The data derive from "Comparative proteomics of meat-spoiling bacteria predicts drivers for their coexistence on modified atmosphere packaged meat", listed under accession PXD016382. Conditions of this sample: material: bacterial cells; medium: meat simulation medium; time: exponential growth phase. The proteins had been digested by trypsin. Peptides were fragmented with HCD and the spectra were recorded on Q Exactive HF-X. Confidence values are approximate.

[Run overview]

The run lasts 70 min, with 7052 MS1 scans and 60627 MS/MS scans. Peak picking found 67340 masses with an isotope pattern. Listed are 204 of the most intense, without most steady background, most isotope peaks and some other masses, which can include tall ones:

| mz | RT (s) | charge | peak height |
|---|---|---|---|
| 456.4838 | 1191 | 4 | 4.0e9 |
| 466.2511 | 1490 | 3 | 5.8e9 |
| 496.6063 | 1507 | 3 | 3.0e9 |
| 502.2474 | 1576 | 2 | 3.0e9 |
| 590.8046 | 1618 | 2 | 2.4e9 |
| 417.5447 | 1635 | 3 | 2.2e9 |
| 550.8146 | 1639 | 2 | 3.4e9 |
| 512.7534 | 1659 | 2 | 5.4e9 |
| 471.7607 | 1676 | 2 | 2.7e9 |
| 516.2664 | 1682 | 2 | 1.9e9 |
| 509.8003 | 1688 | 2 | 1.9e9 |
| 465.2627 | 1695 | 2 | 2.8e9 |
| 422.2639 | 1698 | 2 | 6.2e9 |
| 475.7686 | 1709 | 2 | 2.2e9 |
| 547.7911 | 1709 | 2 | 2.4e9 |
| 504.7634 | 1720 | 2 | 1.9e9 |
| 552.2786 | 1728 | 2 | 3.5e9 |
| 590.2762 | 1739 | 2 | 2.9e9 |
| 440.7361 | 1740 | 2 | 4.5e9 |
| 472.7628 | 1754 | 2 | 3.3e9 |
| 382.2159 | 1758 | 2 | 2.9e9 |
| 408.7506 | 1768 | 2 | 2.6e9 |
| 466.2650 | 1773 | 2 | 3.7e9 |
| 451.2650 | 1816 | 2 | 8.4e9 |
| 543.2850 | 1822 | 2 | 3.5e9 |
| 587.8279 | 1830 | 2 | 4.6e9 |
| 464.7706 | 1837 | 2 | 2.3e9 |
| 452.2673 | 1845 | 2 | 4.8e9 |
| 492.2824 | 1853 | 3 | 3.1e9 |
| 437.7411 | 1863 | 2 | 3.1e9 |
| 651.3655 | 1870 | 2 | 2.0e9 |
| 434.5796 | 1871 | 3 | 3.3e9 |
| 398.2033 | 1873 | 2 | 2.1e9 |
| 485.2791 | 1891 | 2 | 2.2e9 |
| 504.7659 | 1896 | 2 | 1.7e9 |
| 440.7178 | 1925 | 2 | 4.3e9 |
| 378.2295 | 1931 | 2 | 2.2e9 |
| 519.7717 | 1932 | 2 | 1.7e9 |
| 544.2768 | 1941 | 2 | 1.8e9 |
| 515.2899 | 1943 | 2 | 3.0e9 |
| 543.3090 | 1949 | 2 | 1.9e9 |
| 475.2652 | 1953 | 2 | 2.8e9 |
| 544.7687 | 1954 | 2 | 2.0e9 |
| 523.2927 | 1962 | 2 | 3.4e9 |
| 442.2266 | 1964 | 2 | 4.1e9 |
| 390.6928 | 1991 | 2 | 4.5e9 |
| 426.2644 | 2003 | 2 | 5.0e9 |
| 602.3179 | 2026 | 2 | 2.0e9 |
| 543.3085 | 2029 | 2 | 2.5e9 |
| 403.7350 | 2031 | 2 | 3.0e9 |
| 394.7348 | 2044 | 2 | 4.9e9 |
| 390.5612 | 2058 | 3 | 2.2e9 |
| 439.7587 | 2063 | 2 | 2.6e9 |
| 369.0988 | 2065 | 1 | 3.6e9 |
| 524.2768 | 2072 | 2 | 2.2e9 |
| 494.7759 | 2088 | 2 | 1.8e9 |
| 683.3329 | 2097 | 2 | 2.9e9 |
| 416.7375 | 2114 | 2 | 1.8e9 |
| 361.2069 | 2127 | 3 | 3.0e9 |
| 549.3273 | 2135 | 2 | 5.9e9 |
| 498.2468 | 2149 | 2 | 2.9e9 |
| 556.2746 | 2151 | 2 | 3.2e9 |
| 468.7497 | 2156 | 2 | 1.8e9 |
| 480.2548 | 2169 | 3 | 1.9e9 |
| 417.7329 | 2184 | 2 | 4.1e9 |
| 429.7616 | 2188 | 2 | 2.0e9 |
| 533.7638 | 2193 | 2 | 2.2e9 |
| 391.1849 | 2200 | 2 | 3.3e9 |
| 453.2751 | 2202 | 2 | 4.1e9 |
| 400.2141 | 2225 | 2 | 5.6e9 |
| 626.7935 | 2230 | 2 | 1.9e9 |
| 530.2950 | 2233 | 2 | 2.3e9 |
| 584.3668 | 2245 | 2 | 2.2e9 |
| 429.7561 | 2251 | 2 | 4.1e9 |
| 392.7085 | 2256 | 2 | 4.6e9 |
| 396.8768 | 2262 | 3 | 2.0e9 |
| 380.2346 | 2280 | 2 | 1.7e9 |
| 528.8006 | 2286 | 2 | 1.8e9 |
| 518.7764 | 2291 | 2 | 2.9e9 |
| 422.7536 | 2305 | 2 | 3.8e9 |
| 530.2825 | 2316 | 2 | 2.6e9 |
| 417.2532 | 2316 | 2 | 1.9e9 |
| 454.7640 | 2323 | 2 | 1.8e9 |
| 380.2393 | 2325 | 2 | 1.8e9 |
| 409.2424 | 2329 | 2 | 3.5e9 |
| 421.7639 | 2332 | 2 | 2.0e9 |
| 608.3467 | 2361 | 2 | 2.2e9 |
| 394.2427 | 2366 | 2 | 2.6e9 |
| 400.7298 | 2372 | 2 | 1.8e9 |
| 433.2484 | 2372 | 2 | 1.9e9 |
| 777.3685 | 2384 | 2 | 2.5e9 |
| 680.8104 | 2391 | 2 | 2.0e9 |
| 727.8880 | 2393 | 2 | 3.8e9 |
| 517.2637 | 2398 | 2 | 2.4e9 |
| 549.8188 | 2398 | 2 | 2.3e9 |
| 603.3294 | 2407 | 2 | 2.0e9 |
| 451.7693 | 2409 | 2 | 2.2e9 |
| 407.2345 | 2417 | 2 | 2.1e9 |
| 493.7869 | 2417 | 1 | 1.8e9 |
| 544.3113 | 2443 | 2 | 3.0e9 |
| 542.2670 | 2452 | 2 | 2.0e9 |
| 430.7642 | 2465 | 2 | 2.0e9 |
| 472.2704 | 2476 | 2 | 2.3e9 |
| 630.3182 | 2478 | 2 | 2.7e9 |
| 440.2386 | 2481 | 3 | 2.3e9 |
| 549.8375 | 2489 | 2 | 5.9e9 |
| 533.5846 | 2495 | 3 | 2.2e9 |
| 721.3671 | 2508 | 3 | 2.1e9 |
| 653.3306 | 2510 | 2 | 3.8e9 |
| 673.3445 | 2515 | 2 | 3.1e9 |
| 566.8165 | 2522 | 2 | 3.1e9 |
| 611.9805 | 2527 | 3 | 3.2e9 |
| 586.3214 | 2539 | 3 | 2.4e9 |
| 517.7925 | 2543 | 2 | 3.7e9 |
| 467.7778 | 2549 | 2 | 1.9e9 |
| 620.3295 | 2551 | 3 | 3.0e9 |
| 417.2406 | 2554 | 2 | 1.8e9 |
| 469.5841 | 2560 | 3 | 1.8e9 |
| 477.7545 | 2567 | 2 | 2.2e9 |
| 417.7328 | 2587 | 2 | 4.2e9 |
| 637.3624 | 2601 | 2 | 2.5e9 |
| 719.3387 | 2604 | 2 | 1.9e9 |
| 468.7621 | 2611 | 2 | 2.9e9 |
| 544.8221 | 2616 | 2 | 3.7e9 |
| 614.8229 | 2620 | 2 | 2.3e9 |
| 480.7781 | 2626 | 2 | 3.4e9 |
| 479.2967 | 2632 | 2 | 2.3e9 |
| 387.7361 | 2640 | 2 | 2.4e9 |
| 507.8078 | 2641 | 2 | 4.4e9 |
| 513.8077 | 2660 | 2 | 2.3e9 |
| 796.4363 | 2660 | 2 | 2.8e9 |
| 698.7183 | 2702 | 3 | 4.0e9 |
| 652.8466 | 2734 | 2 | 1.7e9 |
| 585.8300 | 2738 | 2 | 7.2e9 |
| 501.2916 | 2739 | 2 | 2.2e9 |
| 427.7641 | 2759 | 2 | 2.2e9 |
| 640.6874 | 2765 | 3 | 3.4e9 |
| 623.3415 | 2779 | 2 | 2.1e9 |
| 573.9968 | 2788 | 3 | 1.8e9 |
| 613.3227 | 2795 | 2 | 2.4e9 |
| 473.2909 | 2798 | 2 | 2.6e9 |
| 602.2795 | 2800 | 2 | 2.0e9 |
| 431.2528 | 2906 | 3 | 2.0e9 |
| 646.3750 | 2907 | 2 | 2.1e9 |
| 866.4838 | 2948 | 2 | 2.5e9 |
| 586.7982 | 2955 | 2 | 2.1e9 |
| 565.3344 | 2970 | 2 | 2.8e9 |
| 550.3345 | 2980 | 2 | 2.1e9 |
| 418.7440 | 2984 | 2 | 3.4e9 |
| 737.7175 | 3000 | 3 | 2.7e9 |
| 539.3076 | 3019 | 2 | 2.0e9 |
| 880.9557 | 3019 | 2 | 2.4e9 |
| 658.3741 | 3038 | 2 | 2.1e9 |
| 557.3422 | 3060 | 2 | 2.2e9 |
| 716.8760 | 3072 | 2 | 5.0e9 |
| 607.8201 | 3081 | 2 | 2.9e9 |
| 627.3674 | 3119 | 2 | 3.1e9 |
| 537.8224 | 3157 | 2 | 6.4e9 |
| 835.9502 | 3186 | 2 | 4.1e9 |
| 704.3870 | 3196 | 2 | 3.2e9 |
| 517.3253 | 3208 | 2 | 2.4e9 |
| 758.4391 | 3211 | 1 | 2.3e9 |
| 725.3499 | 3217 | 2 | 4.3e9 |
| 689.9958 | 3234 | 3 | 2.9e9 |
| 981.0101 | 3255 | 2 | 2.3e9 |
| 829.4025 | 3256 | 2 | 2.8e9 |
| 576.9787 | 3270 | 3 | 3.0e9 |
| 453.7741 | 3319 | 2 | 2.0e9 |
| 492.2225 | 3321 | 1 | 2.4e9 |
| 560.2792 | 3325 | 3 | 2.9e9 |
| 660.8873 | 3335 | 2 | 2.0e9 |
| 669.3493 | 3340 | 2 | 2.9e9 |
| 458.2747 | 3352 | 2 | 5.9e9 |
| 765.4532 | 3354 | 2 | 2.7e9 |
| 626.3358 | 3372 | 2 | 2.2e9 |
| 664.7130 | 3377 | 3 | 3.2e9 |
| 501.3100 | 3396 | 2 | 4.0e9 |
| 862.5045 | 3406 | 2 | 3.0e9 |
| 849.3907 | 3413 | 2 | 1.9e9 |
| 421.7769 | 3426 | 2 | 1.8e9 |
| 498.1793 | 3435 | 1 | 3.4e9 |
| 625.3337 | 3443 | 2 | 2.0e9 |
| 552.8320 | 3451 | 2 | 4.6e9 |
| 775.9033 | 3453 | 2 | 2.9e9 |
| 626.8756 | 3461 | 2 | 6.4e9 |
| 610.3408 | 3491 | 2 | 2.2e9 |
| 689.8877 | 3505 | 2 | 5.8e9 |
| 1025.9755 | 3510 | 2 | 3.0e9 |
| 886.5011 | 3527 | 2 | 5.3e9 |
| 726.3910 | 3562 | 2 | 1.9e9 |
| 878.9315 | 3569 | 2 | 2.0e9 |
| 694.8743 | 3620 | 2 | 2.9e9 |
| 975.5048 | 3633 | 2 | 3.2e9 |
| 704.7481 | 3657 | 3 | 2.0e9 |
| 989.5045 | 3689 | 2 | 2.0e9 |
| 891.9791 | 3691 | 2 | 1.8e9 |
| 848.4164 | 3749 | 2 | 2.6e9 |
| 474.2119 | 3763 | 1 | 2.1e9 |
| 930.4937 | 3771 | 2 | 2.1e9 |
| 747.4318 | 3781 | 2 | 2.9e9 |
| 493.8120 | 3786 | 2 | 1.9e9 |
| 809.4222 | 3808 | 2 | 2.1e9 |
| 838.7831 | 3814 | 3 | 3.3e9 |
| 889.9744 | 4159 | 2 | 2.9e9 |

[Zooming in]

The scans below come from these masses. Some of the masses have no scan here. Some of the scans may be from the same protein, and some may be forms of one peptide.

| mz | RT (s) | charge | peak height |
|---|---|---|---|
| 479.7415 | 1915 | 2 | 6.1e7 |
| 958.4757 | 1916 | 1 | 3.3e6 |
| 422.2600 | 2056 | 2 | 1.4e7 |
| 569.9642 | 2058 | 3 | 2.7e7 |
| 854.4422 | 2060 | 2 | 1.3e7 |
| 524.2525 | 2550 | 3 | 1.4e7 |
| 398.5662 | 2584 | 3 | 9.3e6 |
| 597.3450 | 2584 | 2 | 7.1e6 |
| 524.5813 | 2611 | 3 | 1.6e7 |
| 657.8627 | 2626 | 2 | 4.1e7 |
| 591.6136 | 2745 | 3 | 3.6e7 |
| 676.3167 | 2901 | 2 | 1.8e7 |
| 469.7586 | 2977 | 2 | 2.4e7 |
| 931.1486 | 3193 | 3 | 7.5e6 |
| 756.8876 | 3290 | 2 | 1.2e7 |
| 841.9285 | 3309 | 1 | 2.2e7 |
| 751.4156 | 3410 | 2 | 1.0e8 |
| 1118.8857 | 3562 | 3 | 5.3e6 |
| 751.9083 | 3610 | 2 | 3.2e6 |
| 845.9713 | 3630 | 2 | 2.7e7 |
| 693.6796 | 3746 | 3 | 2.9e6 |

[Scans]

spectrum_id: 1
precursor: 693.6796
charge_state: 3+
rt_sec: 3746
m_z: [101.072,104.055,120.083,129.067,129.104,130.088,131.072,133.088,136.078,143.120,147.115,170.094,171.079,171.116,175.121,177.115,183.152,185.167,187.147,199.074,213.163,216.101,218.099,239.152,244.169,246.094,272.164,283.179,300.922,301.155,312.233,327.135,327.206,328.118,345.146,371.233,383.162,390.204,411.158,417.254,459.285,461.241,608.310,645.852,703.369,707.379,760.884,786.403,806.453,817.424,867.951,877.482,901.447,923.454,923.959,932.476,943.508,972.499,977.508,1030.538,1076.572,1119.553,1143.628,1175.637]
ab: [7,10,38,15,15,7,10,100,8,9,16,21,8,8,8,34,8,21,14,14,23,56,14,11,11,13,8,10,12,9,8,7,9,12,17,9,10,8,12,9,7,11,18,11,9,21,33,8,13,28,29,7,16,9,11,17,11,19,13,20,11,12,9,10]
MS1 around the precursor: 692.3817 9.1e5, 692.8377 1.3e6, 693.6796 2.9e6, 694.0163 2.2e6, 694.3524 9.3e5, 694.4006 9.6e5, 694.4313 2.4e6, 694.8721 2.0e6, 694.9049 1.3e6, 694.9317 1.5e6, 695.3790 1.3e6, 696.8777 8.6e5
Putative IDs:
1. TNETLDDFLSHVVFANEK, confident
Protein: FGGY-family carbohydrate kinase (KIJ07_01790, A0ABS7V2D7)
Identified fragments: 120.08 F immonium, 129.10 y1-H2O, 130.09 y1-NH3, 147.12 y1, 199.07 b2-NH3, 216.10 b2, 327.14 b3-H2O, 328.12 b3-NH3, 345.15 b3, 390.20 y3, 417.25 internal VVFA, 461.24 y4, 608.31 y5, 645.85 y11(2+), 703.37 y12(2+), 707.38 y6, 760.88 y13(2+), 806.45 y7, 817.42 y14(2+), 867.95 y15(2+), 923.45 y16-H2O(2+), 923.96 y16-NH3(2+), 932.48 y16(2+), 943.51 y8, 1030.54 y9, 1143.63 y10

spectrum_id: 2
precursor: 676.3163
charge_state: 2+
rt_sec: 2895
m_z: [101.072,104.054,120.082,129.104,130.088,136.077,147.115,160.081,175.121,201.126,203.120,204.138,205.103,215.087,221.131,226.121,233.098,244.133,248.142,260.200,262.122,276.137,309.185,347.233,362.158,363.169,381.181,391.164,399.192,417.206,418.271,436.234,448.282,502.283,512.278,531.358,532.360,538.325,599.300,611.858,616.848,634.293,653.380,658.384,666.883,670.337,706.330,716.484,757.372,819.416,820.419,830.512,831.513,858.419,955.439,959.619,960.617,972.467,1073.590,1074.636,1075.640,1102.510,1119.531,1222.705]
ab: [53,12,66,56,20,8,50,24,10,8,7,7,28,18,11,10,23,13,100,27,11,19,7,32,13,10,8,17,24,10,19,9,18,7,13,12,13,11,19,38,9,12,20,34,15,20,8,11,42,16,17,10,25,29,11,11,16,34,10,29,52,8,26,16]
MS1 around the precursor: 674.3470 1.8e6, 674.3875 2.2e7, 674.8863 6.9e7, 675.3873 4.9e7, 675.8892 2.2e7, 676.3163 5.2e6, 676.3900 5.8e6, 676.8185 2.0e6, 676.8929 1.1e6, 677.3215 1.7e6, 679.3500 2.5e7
Putative IDs:
1. MTFNTSAYFNR, confident
Protein: Nicotinamide phosphoribosyltransferase (KIJ07_04065, A0ABS7V2I6)
Identified fragments: 104.05 M immonium, 120.08 F immonium, 136.08 Y immonium, 175.12 y1, 205.10 a2, 215.09 b2-H2O, 233.10 b2, 362.16 b3-H2O, 363.17 internal TFN, 436.23 y3, 599.30 y4, 670.34 y5, 757.37 y6, 858.42 y7, 955.44 y8-NH3, 972.47 y8, 1102.51 y9-NH3, 1119.53 y9

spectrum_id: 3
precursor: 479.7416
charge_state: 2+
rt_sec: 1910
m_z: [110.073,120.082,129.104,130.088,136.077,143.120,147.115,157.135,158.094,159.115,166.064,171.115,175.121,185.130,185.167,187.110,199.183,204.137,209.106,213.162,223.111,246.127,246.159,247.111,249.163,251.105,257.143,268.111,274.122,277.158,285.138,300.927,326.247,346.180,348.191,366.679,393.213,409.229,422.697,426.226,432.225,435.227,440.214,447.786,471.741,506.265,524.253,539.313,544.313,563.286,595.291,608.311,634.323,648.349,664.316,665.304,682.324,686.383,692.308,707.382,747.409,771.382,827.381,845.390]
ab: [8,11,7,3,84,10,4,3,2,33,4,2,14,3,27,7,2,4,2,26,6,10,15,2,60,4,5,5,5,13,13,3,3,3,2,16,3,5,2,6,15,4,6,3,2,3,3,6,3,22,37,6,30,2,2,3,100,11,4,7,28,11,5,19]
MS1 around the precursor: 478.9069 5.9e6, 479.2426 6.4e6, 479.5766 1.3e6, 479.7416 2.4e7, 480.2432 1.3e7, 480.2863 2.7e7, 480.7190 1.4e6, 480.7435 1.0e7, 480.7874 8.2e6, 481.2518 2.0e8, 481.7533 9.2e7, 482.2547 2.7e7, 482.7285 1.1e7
Putative IDs:
1. LYSYGEAR, confident
Protein: Nicotinamide phosphoribosyltransferase (KIJ07_04065, A0ABS7V2I6)
Identified fragments: 136.08 Y immonium, 158.09 y1-NH3, 175.12 y1, 223.11 internal YS-CO, 246.16 y2, 249.16 a2, 251.11 internal YS, 277.16 b2, 346.18 b3-H2O, 432.23 y4, 595.29 y5, 664.32 y6-H2O, 682.32 y6, 827.38 y7-H2O, 845.39 y7
Probably mixed in: VLIAGASGSGK [z=2] - 147.12 y1, 204.14 y2, 213.16 b2, 326.25 b3, 348.19 y4, 435.23 y5, 506.27 y6, 563.29 y7, 634.32 y8, 747.41 y9

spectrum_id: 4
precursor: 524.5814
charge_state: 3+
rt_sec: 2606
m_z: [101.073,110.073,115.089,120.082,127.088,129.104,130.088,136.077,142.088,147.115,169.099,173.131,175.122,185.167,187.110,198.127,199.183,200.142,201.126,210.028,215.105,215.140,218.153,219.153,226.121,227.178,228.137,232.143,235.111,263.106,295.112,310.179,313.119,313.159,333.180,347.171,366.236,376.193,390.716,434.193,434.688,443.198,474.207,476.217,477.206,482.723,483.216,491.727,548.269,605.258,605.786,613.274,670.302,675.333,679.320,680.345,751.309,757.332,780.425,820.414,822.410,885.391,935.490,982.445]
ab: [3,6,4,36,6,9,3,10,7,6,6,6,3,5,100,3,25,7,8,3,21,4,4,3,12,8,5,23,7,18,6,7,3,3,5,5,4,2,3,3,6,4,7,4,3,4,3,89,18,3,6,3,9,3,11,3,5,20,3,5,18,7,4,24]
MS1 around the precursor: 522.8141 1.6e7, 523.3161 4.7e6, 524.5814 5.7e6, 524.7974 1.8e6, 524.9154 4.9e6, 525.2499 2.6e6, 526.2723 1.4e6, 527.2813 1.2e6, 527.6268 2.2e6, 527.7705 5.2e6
Putative IDs:
1. DVFDLPQSGHEN(deam)GR, confident
Protein: Lactoylglutathione lyase (KIJ07_01195, A0ABS7V106)
Identified fragments: 101.07 Q immonium, 110.07 H immonium, 120.08 F immonium, 175.12 y1, 187.11 a2, 198.13 internal PQ-CO, 215.11 b2, 226.12 internal PQ, 232.14 y2, 235.11 internal FD-CO, 263.11 internal FD, 347.17 y3, 376.19 internal FDL, 434.19 y8-H2O(2+), 434.69 y8-NH3(2+), 443.20 y8(2+), 476.22 y4, 477.21 b4, 482.72 y9-H2O(2+), 483.22 y9-NH3(2+), 491.73 y9(2+), 548.27 y10(2+), 605.79 y11(2+), 613.27 y5, 670.30 y6, 679.32 y12(2+), 757.33 y7, 885.39 y8, 982.45 y9

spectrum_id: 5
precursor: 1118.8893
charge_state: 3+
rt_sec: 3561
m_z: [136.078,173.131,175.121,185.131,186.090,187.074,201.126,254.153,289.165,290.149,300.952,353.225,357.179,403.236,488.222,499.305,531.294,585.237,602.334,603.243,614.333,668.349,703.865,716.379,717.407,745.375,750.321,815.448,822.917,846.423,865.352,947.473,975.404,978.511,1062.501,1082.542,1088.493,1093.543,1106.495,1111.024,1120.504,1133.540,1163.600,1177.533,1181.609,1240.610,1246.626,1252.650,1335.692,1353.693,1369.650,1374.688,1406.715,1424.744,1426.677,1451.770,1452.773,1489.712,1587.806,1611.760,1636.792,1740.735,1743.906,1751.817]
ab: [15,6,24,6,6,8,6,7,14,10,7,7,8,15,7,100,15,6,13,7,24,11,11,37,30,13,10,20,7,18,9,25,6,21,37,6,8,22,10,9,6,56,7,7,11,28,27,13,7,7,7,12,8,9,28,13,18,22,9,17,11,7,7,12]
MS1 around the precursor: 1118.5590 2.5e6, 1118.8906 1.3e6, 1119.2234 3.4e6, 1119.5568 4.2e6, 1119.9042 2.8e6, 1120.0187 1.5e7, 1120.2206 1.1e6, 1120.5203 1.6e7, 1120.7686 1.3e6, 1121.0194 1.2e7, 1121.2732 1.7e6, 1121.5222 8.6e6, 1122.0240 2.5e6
Putative IDs:
1. ALSVWATEHSVATAYGVGQGEFDYVNAQLDR, confident
Protein: Nicotinamide phosphoribosyltransferase (KIJ07_04065, A0ABS7V2I6)
Identified fragments: 136.08 Y immonium, 173.13 internal LS-CO, 175.12 y1, 185.13 b2, 186.09 internal GQ, 187.07 internal GE, 201.13 internal LS, 254.15 b3-H2O, 290.15 y2, 353.23 b4-H2O, 357.18 internal QLD, 403.24 y3, 488.22 internal WATE, 531.29 y4, 602.33 y5, 668.35 b13-H2O(2+), 703.87 b14-H2O(2+), 716.38 y6, 815.45 y7, 822.92 b16(2+), 978.51 y8, 1082.54 b10, 1093.54 y9, 1163.60 b11-H2O, 1181.61 b11, 1240.61 y10, 1252.65 b12, 1335.69 b13-H2O, 1353.69 b13, 1369.65 y11, 1406.72 b14-H2O, 1424.74 b14, 1426.68 y12, 1587.81 b15, 1611.76 y14, 1743.91 b17

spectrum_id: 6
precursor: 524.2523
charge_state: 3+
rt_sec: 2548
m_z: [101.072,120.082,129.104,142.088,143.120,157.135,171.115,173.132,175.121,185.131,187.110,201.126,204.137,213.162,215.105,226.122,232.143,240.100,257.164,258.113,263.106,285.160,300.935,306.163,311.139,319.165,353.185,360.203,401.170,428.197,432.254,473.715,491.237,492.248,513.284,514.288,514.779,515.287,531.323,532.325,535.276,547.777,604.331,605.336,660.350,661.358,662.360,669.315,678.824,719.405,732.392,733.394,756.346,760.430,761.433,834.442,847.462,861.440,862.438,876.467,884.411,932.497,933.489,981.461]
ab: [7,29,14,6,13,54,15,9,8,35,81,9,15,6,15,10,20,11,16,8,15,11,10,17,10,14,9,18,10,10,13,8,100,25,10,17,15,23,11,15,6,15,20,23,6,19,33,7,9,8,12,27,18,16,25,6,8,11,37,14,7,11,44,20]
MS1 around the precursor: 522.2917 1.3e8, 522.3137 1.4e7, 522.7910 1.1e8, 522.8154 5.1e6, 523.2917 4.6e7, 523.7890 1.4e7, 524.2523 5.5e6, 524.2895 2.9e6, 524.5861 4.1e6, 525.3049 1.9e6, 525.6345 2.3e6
Against scan 4, this peptide measures about 0.99 Da lighter. Shared peaks include that scan's b2, y1 and y2. Shifted by that mass, divided by the ion's charge: that scan's y6 to 669.32, y7 to 756.35, y8 to 884.41, y9 to 981.46, y9(2+) to 491.24.
Putative IDs:
1. DVFDLPQSGHENGR, confident
Protein: Lactoylglutathione lyase (KIJ07_01195, A0ABS7V106)
Identified fragments: 101.07 Q immonium, 120.08 F immonium, 175.12 y1, 187.11 a2, 215.11 b2, 232.14 y2, 491.24 y9(2+), 547.78 y10(2+), 669.32 y6, 678.82 y12(2+), 756.35 y7, 884.41 y8, 981.46 y9
Probably mixed in: LGDDIVIDGK [z=2] - 171.12 b2, 204.14 y2, 319.17 y3, 401.17 b4, 432.25 y4, 531.32 y5

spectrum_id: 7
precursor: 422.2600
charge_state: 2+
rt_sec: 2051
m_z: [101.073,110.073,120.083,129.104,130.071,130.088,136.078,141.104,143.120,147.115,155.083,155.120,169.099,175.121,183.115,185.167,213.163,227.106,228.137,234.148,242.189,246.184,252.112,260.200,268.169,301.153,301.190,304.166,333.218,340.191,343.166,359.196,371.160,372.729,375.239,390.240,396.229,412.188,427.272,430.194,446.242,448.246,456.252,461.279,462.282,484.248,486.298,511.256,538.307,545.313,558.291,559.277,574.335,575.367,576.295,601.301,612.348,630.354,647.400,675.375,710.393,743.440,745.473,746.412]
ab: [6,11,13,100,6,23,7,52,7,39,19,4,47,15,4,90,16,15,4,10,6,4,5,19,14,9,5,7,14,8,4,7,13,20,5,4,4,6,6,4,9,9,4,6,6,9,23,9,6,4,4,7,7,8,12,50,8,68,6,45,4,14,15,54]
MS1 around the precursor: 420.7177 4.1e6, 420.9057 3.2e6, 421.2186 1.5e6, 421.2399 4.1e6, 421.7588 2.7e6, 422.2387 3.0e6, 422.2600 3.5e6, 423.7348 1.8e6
Putative IDs:
1. VIGSPEIK isolated at M+1, confident
Protein: Nicotinamide phosphoribosyltransferase (KIJ07_04065, A0ABS7V2I6)
Identified fragments: 129.10 y1-H2O, 130.09 y1-NH3, 147.12 y1, 185.17 a2, 213.16 b2, 242.19 a3, 260.20 y2, 340.19 internal PEI, 371.16 internal GSPE, 486.30 y4, 612.35 y6-H2O, 630.35 y6, 743.44 y7

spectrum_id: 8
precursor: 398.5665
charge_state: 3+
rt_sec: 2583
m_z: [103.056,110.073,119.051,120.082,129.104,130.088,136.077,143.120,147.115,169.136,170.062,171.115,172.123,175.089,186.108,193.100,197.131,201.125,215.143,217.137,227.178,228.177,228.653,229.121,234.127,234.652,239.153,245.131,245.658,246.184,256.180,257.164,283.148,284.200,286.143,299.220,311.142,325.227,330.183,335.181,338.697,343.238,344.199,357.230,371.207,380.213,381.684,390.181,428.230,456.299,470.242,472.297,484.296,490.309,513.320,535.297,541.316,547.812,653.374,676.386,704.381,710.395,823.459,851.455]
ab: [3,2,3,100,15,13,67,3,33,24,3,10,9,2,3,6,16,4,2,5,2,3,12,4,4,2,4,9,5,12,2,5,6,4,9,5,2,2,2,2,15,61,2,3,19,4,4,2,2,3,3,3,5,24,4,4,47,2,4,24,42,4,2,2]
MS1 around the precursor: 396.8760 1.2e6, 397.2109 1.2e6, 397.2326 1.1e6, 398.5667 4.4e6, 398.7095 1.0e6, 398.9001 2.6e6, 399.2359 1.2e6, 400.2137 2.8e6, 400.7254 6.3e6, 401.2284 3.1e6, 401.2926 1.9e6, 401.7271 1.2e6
Putative IDs:
1. VRDLGYFPVK, confident
Protein: Nicotinamide phosphoribosyltransferase (KIJ07_04065, A0ABS7V2I6)
Identified fragments: 120.08 F immonium, 129.10 y1-H2O, 130.09 y1-NH3, 136.08 Y immonium, 143.12 internal LG-CO, 147.12 y1, 169.14 internal PV-CO, 171.12 internal LG, 172.12 y3(2+), 186.11 b3(2+), 197.13 internal PV, 201.13 internal DL-CO, 217.14 internal FP-CO, 229.12 internal DL, 239.15 b2-NH3, 245.13 internal FP, 245.66 y4(2+), 246.18 y2, 256.18 b2, 283.15 internal YF-CO, 286.14 internal DLG, 311.14 internal YF, 325.23 y3-H2O, 343.24 y3, 344.20 internal FPV, 371.21 b3, 456.30 a4, 472.30 y4-H2O, 484.30 b4, 490.31 y4, 513.32 a5, 541.32 b5, 547.81 y9(2+), 653.37 y5, 676.39 a6, 704.38 b6, 710.40 y6, 823.46 a7, 851.46 b7

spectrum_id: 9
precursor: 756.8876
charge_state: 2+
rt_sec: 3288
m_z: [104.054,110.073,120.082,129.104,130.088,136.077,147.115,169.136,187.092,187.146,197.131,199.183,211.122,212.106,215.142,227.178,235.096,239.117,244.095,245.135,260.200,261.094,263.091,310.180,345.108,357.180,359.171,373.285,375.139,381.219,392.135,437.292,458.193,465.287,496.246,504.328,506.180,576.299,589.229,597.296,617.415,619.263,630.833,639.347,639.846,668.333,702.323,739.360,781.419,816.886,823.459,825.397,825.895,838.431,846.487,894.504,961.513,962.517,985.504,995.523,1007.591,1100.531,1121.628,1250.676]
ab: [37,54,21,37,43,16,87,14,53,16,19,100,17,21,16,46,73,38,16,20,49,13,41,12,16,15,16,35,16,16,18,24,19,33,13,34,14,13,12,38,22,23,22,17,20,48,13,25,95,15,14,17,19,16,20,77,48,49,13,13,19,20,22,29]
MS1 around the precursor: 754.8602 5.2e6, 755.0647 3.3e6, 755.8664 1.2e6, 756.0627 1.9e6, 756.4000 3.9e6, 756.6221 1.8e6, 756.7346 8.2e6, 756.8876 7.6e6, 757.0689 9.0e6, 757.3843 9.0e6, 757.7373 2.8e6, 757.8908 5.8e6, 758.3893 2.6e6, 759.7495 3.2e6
Putative IDs:
1. MMENLILATDAYK, confident
Protein: Nicotinamide phosphoribosyltransferase (KIJ07_04065, A0ABS7V2I6)
Identified fragments: 104.05 M immonium, 129.10 y1-H2O, 130.09 y1-NH3, 136.08 Y immonium, 147.12 y1, 235.10 a2, 263.09 b2, 310.18 y2, 357.18 internal ENL, 375.14 internal MEN, 381.22 y3, 392.14 b3, 496.25 y4, 506.18 b4, 597.30 y5, 619.26 b5, 668.33 y6, 781.42 y7, 894.50 y8, 1007.59 y9, 1121.63 y10, 1250.68 y11
Probably mixed in: LTAQDFVYSWQR [z=2] - 215.14 b2, 576.30 y4, 739.36 y5, 838.43 y6, 985.50 y7, 1100.53 y8

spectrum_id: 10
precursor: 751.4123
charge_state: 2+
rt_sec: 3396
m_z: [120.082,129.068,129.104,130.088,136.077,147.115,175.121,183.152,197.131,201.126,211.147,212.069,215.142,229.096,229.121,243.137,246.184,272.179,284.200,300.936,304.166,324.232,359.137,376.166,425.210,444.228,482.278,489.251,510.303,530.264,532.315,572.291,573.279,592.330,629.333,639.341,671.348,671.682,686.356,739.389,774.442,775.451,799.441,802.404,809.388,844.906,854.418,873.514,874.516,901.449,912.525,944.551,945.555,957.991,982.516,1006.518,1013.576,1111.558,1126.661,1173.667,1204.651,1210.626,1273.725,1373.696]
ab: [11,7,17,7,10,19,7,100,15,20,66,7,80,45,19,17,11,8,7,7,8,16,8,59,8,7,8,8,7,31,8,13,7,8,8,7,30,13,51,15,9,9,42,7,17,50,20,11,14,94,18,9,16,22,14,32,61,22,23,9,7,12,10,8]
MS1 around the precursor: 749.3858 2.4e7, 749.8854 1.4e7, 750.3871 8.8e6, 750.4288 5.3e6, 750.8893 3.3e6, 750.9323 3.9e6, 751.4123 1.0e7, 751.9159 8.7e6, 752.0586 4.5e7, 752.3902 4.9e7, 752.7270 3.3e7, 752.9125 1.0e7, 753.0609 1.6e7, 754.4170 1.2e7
Putative IDs:
1. NNFITIIGVPEER, confident
Protein: Lactoylglutathione lyase (KIJ07_01195, A0ABS7V106)
Identified fragments: 120.08 F immonium, 175.12 y1, 212.07 b2-NH3, 229.10 b2, 284.20 internal IIG, 304.17 y2, 359.14 b3-NH3, 376.17 b3, 489.25 b4, 530.26 y4, 572.29 b5-H2O, 573.28 b5-NH3, 629.33 y5, 686.36 y6, 799.44 y7, 912.53 y8, 1013.58 y9, 1126.66 y10, 1273.73 y11
Probably mixed in: EIPIIADEYVEKDFGTGMVK [z=3] - 147.12 y1, 243.14 b2, 246.18 y2, 739.39 y7, 854.42 y8, 982.52 y9, 1111.56 y10, 1210.63 y11, 1373.70 y12

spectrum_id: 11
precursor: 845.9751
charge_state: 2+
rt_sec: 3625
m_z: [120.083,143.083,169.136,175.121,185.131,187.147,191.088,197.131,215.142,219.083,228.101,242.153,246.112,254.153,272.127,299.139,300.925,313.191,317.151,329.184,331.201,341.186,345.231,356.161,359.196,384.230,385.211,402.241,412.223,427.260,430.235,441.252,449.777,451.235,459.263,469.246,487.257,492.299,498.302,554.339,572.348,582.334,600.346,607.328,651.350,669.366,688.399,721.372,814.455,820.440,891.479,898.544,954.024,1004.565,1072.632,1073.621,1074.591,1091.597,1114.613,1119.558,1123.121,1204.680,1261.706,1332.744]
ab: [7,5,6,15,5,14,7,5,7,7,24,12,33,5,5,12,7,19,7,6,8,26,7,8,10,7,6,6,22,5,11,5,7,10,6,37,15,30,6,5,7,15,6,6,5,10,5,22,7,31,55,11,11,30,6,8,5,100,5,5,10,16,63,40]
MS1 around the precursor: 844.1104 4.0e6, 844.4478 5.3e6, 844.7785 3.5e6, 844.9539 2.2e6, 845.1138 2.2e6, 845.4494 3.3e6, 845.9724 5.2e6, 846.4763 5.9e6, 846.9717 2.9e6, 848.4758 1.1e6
Putative IDs:
1. SGTIAGISLAVNDFGLR, confident
Protein: Nicotinamide phosphoribosyltransferase (KIJ07_04065, A0ABS7V2I6)
Identified fragments: 120.08 F immonium, 175.12 y1, 185.13 internal IA, 187.15 internal TI-CO, 197.13 internal TI-H2O, 215.14 internal TI, 228.10 b3-H2O, 242.15 internal IAG, 246.11 b3, 329.18 internal AGIS, 331.20 a4, 341.19 b4-H2O, 345.23 y3, 359.20 b4, 402.24 a5, 412.22 b5-H2O, 430.24 b5, 459.26 a6, 469.25 b6-H2O, 487.26 b6, 492.30 y4, 572.35 a7, 582.33 b7-H2O, 600.35 b7, 607.33 y5, 669.37 b8-H2O, 721.37 y6, 820.44 y7, 891.48 y8, 1004.57 y9, 1091.60 y10, 1204.68 y11, 1261.71 y12, 1332.74 y13

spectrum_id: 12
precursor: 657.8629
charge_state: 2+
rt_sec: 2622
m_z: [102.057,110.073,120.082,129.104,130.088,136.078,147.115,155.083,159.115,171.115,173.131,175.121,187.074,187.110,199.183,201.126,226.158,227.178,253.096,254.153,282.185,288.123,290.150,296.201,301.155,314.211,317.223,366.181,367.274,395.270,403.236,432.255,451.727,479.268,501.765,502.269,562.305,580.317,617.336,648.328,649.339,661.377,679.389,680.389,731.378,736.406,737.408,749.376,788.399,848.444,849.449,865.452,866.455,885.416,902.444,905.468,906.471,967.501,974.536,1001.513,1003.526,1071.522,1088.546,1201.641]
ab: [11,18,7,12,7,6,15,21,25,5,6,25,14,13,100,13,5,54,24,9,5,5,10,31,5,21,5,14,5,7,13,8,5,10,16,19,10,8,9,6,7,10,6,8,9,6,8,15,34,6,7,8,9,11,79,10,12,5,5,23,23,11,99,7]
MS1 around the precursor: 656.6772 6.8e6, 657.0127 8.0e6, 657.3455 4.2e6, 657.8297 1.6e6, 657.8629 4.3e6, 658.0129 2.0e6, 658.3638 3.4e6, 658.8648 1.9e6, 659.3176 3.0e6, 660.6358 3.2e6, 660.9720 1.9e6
Putative IDs:
1. ILSVNGNDVIDR, confident
Protein: Nicotinamide phosphoribosyltransferase (KIJ07_04065, A0ABS7V2I6)
Identified fragments: 159.12 internal SV-CO, 173.13 internal LS-CO, 175.12 y1, 187.11 internal SV, 199.18 a2, 201.13 internal LS, 227.18 b2, 290.15 y2, 296.20 b3-H2O, 301.16 internal SVN, 314.21 b3, 395.27 b4-H2O, 403.24 y3, 451.73 y8(2+), 617.34 y5, 731.38 y6, 788.40 y7, 885.42 y8-NH3, 902.44 y8, 1001.51 y9, 1071.52 y10-NH3, 1088.55 y10, 1201.64 y11
Probably mixed in: HDIITVGETPGVTTDDAVK [z=3] - 147.12 y1, 253.10 b2, 317.22 y3, 366.18 b3, 479.27 b4, 580.32 b5, 648.33 y6, 679.39 b6, 736.41 b7, 749.38 y7, 848.44 y8, 865.45 b8, 905.47 y9

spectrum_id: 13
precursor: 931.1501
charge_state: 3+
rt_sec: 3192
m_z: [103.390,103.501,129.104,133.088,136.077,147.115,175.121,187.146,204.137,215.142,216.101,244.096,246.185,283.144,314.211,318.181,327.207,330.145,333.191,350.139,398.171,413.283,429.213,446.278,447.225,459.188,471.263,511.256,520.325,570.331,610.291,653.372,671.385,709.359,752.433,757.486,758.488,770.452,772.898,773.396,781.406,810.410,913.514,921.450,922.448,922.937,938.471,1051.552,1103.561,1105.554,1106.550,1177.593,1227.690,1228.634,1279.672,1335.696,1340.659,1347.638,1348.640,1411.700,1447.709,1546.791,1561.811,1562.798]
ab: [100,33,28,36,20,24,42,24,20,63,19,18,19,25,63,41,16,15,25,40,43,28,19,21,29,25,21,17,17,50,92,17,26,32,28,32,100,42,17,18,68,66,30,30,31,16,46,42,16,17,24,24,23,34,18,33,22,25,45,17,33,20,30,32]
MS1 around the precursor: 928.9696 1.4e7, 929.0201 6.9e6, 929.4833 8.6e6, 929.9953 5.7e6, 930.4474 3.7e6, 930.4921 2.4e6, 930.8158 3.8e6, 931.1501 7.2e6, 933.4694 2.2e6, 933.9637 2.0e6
Putative IDs:
1. DKNIVTVSQNEPGQDLLQTVYENGK isolated at M+2, confident
Protein: Nicotinamide phosphoribosyltransferase (KIJ07_04065, A0ABS7V2I6)
Identified fragments: 129.10 y1-H2O, 136.08 Y immonium, 147.12 y1, 204.14 y2, 283.14 internal PGQ, 314.21 internal IVT, 318.18 y3, 327.21 internal NIV, 330.15 internal SQN, 398.17 internal NEPG, 413.28 internal IVTV, 429.21 y4-H2O, 447.23 y4, 459.19 internal SQNE, 471.26 b4, 511.26 internal PGQDL, 570.33 b5, 610.29 y5, 653.37 b6-H2O, 671.39 b6, 709.36 y6, 752.43 b7-H2O, 770.45 b7, 772.90 y14-NH3(2+), 773.40 y14-NH3(2+) iso1, 781.41 y14(2+), 810.41 y7, 921.45 y8-NH3, 922.45 y8-NH3 iso1, 938.47 y8, 1051.55 y9, 1228.63 b11, 1279.67 y11, 1561.81 y14

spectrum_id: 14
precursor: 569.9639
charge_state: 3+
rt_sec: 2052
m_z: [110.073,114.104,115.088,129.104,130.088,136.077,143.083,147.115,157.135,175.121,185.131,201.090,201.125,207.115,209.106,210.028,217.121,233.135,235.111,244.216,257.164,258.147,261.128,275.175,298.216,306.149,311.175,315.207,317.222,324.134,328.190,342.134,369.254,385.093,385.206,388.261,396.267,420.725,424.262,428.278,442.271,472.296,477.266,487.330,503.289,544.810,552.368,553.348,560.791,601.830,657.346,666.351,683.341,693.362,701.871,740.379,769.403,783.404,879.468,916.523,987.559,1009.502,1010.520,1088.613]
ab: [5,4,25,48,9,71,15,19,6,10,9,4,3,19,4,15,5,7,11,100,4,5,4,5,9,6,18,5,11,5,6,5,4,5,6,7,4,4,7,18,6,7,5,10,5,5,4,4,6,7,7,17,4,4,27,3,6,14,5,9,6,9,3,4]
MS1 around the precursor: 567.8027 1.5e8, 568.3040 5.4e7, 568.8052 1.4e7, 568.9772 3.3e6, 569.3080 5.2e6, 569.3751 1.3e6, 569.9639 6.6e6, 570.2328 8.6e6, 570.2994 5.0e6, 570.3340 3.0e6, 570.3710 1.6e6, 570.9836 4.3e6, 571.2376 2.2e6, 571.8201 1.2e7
Putative IDs:
1. AAYAENTAGDKIDIQK, confident
Protein: Nicotinamide phosphoribosyltransferase (KIJ07_04065, A0ABS7V2I6)
Identified fragments: 115.09 a2, 129.10 y1-H2O, 130.09 y1-NH3, 136.08 Y immonium, 143.08 b2, 147.12 y1, 257.16 y2-H2O, 258.15 y2-NH3, 275.18 y2, 306.15 b3, 388.26 y3, 503.29 y4, 544.81 y10(2+), 601.83 y11(2+), 657.35 y12-H2O(2+), 666.35 y12(2+), 693.36 y13-NH3(2+), 701.87 y13(2+), 783.40 y14(2+), 916.52 y8, 987.56 y9, 1088.61 y10

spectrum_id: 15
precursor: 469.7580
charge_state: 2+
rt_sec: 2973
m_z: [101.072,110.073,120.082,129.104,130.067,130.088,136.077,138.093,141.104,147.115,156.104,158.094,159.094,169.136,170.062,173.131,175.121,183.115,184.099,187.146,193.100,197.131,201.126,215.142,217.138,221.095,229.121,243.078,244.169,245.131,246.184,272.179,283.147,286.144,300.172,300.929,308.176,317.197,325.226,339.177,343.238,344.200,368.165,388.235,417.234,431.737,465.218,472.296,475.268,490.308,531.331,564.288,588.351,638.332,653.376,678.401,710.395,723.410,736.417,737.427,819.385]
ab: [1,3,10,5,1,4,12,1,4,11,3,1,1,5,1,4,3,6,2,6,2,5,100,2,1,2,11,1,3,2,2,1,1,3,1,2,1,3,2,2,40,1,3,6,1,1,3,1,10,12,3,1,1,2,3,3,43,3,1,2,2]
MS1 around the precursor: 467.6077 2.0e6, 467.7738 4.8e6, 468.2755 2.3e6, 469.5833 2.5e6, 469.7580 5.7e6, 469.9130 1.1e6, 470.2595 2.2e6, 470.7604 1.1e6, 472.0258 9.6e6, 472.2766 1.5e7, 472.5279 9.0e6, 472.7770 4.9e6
Relative to scan 8, this peptide measures about 255.18 Da lighter. Recurring here: scan 8's y1, y2, y3, y4, y5 and y6. Moved by the same mass: scan 8's b4 to 229.12 (b2 here), b5 to 286.14 (b3 here).
Putative IDs:
1. DLGYFPVK, confident
Protein: Nicotinamide phosphoribosyltransferase (KIJ07_04065, A0ABS7V2I6)
Identified fragments: 120.08 F immonium, 129.10 y1-H2O, 130.09 y1-NH3, 136.08 Y immonium, 147.12 y1, 169.14 internal PV-CO, 193.10 internal GY-CO, 197.13 internal PV, 201.13 a2, 217.14 internal FP-CO, 221.10 internal GY, 229.12 b2, 245.13 internal FP, 246.18 y2, 286.14 b3, 325.23 y3-H2O, 343.24 y3, 344.20 internal FPV, 368.17 internal GYF, 465.22 internal GYFP, 472.30 y4-H2O, 490.31 y4, 653.38 y5, 710.40 y6
Probably mixed in: GIHSFYNLSAAAR [z=3] - 175.12 y1, 308.18 b3, 317.20 y3, 388.24 y4, 475.27 y5, 588.35 y6, 819.39 b7

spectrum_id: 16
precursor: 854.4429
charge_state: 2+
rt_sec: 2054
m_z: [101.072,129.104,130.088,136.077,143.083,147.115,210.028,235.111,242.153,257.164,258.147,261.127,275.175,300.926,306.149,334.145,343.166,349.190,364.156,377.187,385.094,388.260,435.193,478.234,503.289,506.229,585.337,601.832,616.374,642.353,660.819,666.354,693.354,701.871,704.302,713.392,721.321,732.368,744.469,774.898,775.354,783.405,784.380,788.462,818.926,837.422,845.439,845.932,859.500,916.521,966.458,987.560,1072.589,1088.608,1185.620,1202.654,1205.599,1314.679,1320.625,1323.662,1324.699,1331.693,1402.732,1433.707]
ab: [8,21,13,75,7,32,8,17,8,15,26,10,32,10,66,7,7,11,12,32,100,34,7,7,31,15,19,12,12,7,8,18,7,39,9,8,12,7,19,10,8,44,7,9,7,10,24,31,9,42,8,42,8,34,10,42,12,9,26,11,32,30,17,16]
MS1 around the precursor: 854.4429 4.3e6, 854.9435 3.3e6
Same neutral mass as scan 14, at another charge and at about the same time. Recurring here: that scan's y4, y8, y9, y10, y11(2+), y12(2+), y13(2+) and y14(2+).
Putative IDs:
1. AAYAENTAGDKIDIQK, confident
Protein: Nicotinamide phosphoribosyltransferase (KIJ07_04065, A0ABS7V2I6)
Identified fragments: 101.07 Q immonium, 129.10 y1-H2O, 130.09 y1-NH3, 136.08 Y immonium, 143.08 b2, 147.12 y1, 235.11 internal AY, 242.15 internal IQ, 257.16 y2-H2O, 258.15 y2-NH3, 275.18 y2, 306.15 b3, 349.19 a4, 364.16 internal YAE, 377.19 b4, 388.26 y3, 435.19 internal AYAE, 478.23 a5, 503.29 y4, 506.23 b5, 601.83 y11(2+), 616.37 y5, 660.82 b13(2+), 666.35 y12(2+), 693.35 y13-NH3(2+), 701.87 y13(2+), 704.30 b7-NH3, 721.32 b7, 744.47 y6, 774.90 y14-NH3(2+), 783.41 y14(2+), 818.93 y15(2+), 845.44 p-H2O(2+), 845.93 p-NH3(2+), 859.50 y7, 916.52 y8, 987.56 y9, 1088.61 y10, 1185.62 y11-NH3, 1202.65 y11, 1205.60 b12, 1314.68 y12-NH3, 1320.63 b13, 1331.69 y12, 1402.73 y13, 1433.71 b14

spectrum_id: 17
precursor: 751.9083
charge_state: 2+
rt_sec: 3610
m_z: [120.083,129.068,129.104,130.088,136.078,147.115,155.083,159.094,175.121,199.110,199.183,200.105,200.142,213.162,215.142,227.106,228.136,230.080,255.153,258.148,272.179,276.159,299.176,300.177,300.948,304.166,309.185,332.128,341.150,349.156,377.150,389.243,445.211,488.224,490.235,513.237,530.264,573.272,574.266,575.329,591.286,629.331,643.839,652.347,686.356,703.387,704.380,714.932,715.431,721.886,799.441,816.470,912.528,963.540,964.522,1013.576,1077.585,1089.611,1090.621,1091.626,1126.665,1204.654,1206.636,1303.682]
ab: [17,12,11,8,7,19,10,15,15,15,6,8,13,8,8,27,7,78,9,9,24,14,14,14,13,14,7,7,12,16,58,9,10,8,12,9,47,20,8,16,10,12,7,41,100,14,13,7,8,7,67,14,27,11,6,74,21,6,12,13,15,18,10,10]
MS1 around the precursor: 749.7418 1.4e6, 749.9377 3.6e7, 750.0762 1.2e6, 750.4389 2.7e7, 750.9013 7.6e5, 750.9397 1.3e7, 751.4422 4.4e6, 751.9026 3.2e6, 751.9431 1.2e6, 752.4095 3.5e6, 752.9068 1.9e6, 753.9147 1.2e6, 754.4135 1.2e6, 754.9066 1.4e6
Relative to scan 10, the neutral mass is about 0.99 Da heavier. Shared peaks include that scan's y2, y4, y5, y6, y7, y8, y9 and y10. Moved by the same mass: scan 10's b3 to 377.15, b4 to 490.24.
Putative IDs:
1. NN(deam)FITIIGVPEER, tentative
2. N(deam)NFITIIGVPEER, tentative
Protein: Lactoylglutathione lyase (KIJ07_01195, A0ABS7V106)
Identified fragments for the leading candidate: 120.08 F immonium, 175.12 y1, 199.11 internal PE-CO, 215.14 internal IT, 227.11 internal PE, 230.08 b2, 304.17 y2, 349.16 a3, 377.15 b3, 490.24 b4, 513.24 y4-NH3, 530.26 y4, 573.27 b5-H2O, 591.29 b5, 629.33 y5, 686.36 y6, 799.44 y7, 912.53 y8, 1013.58 y9, 1126.67 y10

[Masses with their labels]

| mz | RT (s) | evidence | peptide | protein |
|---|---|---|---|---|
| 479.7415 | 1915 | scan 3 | LYSYGEAR | Nicotinamide phosphoribosyltransferase (A0ABS7V2I6) |
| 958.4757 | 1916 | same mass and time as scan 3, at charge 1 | LYSYGEAR | Nicotinamide phosphoribosyltransferase (A0ABS7V2I6) |
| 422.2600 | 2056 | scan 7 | VIGSPEIK isolated at M+1 | Nicotinamide phosphoribosyltransferase (A0ABS7V2I6) |
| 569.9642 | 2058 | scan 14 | AAYAENTAGDKIDIQK | Nicotinamide phosphoribosyltransferase (A0ABS7V2I6) |
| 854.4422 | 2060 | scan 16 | AAYAENTAGDKIDIQK | Nicotinamide phosphoribosyltransferase (A0ABS7V2I6) |
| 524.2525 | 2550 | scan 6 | DVFDLPQSGHENGR | Lactoylglutathione lyase (A0ABS7V106) |
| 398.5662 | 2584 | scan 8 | VRDLGYFPVK | Nicotinamide phosphoribosyltransferase (A0ABS7V2I6) |
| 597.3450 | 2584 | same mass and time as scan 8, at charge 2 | VRDLGYFPVK | Nicotinamide phosphoribosyltransferase (A0ABS7V2I6) |
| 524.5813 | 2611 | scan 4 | DVFDLPQSGHEN(deam)GR | Lactoylglutathione lyase (A0ABS7V106) |
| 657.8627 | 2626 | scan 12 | ILSVNGNDVIDR | Nicotinamide phosphoribosyltransferase (A0ABS7V2I6) |
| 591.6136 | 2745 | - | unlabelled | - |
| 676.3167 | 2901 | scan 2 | MTFNTSAYFNR | Nicotinamide phosphoribosyltransferase (A0ABS7V2I6) |
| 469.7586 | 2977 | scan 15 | DLGYFPVK | Nicotinamide phosphoribosyltransferase (A0ABS7V2I6) |
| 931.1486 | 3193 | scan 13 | DKNIVTVSQNEPGQDLLQTVYENGK isolated at M+2 | Nicotinamide phosphoribosyltransferase (A0ABS7V2I6) |
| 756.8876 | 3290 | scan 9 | MMENLILATDAYK | Nicotinamide phosphoribosyltransferase (A0ABS7V2I6) |
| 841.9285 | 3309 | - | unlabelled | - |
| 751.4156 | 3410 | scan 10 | NNFITIIGVPEER | Lactoylglutathione lyase (A0ABS7V106) |
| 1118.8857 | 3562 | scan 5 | ALSVWATEHSVATAYGVGQGEFDYVNAQLDR | Nicotinamide phosphoribosyltransferase (A0ABS7V2I6) |
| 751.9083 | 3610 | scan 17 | NN(deam)FITIIGVPEER (site uncertain) | Lactoylglutathione lyase (A0ABS7V106) |
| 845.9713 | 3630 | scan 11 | SGTIAGISLAVNDFGLR | Nicotinamide phosphoribosyltransferase (A0ABS7V2I6) |
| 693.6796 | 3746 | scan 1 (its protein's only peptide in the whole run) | TNETLDDFLSHVVFANEK | FGGY-family carbohydrate kinase (A0ABS7V2D7) (rests on one peptide) |

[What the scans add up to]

- Scans 2, 3, 5, 7, 8, 9, 11, 12, 13, 14, 15 and 16: 11 peptides of Nicotinamide phosphoribosyltransferase (KIJ07_04065, A0ABS7V2I6). These scans cover residues 1-13, 27-34, 73-83, 89-98, 162-178, 219-249, 272-279, 383-398 and 419-455 of its 458 residues.
- Scans 4, 6, 10 and 17: 2 peptides of Lactoylglutathione lyase (KIJ07_01195, A0ABS7V106). These scans cover residues 25-38 and 75-87 of its 110 residues.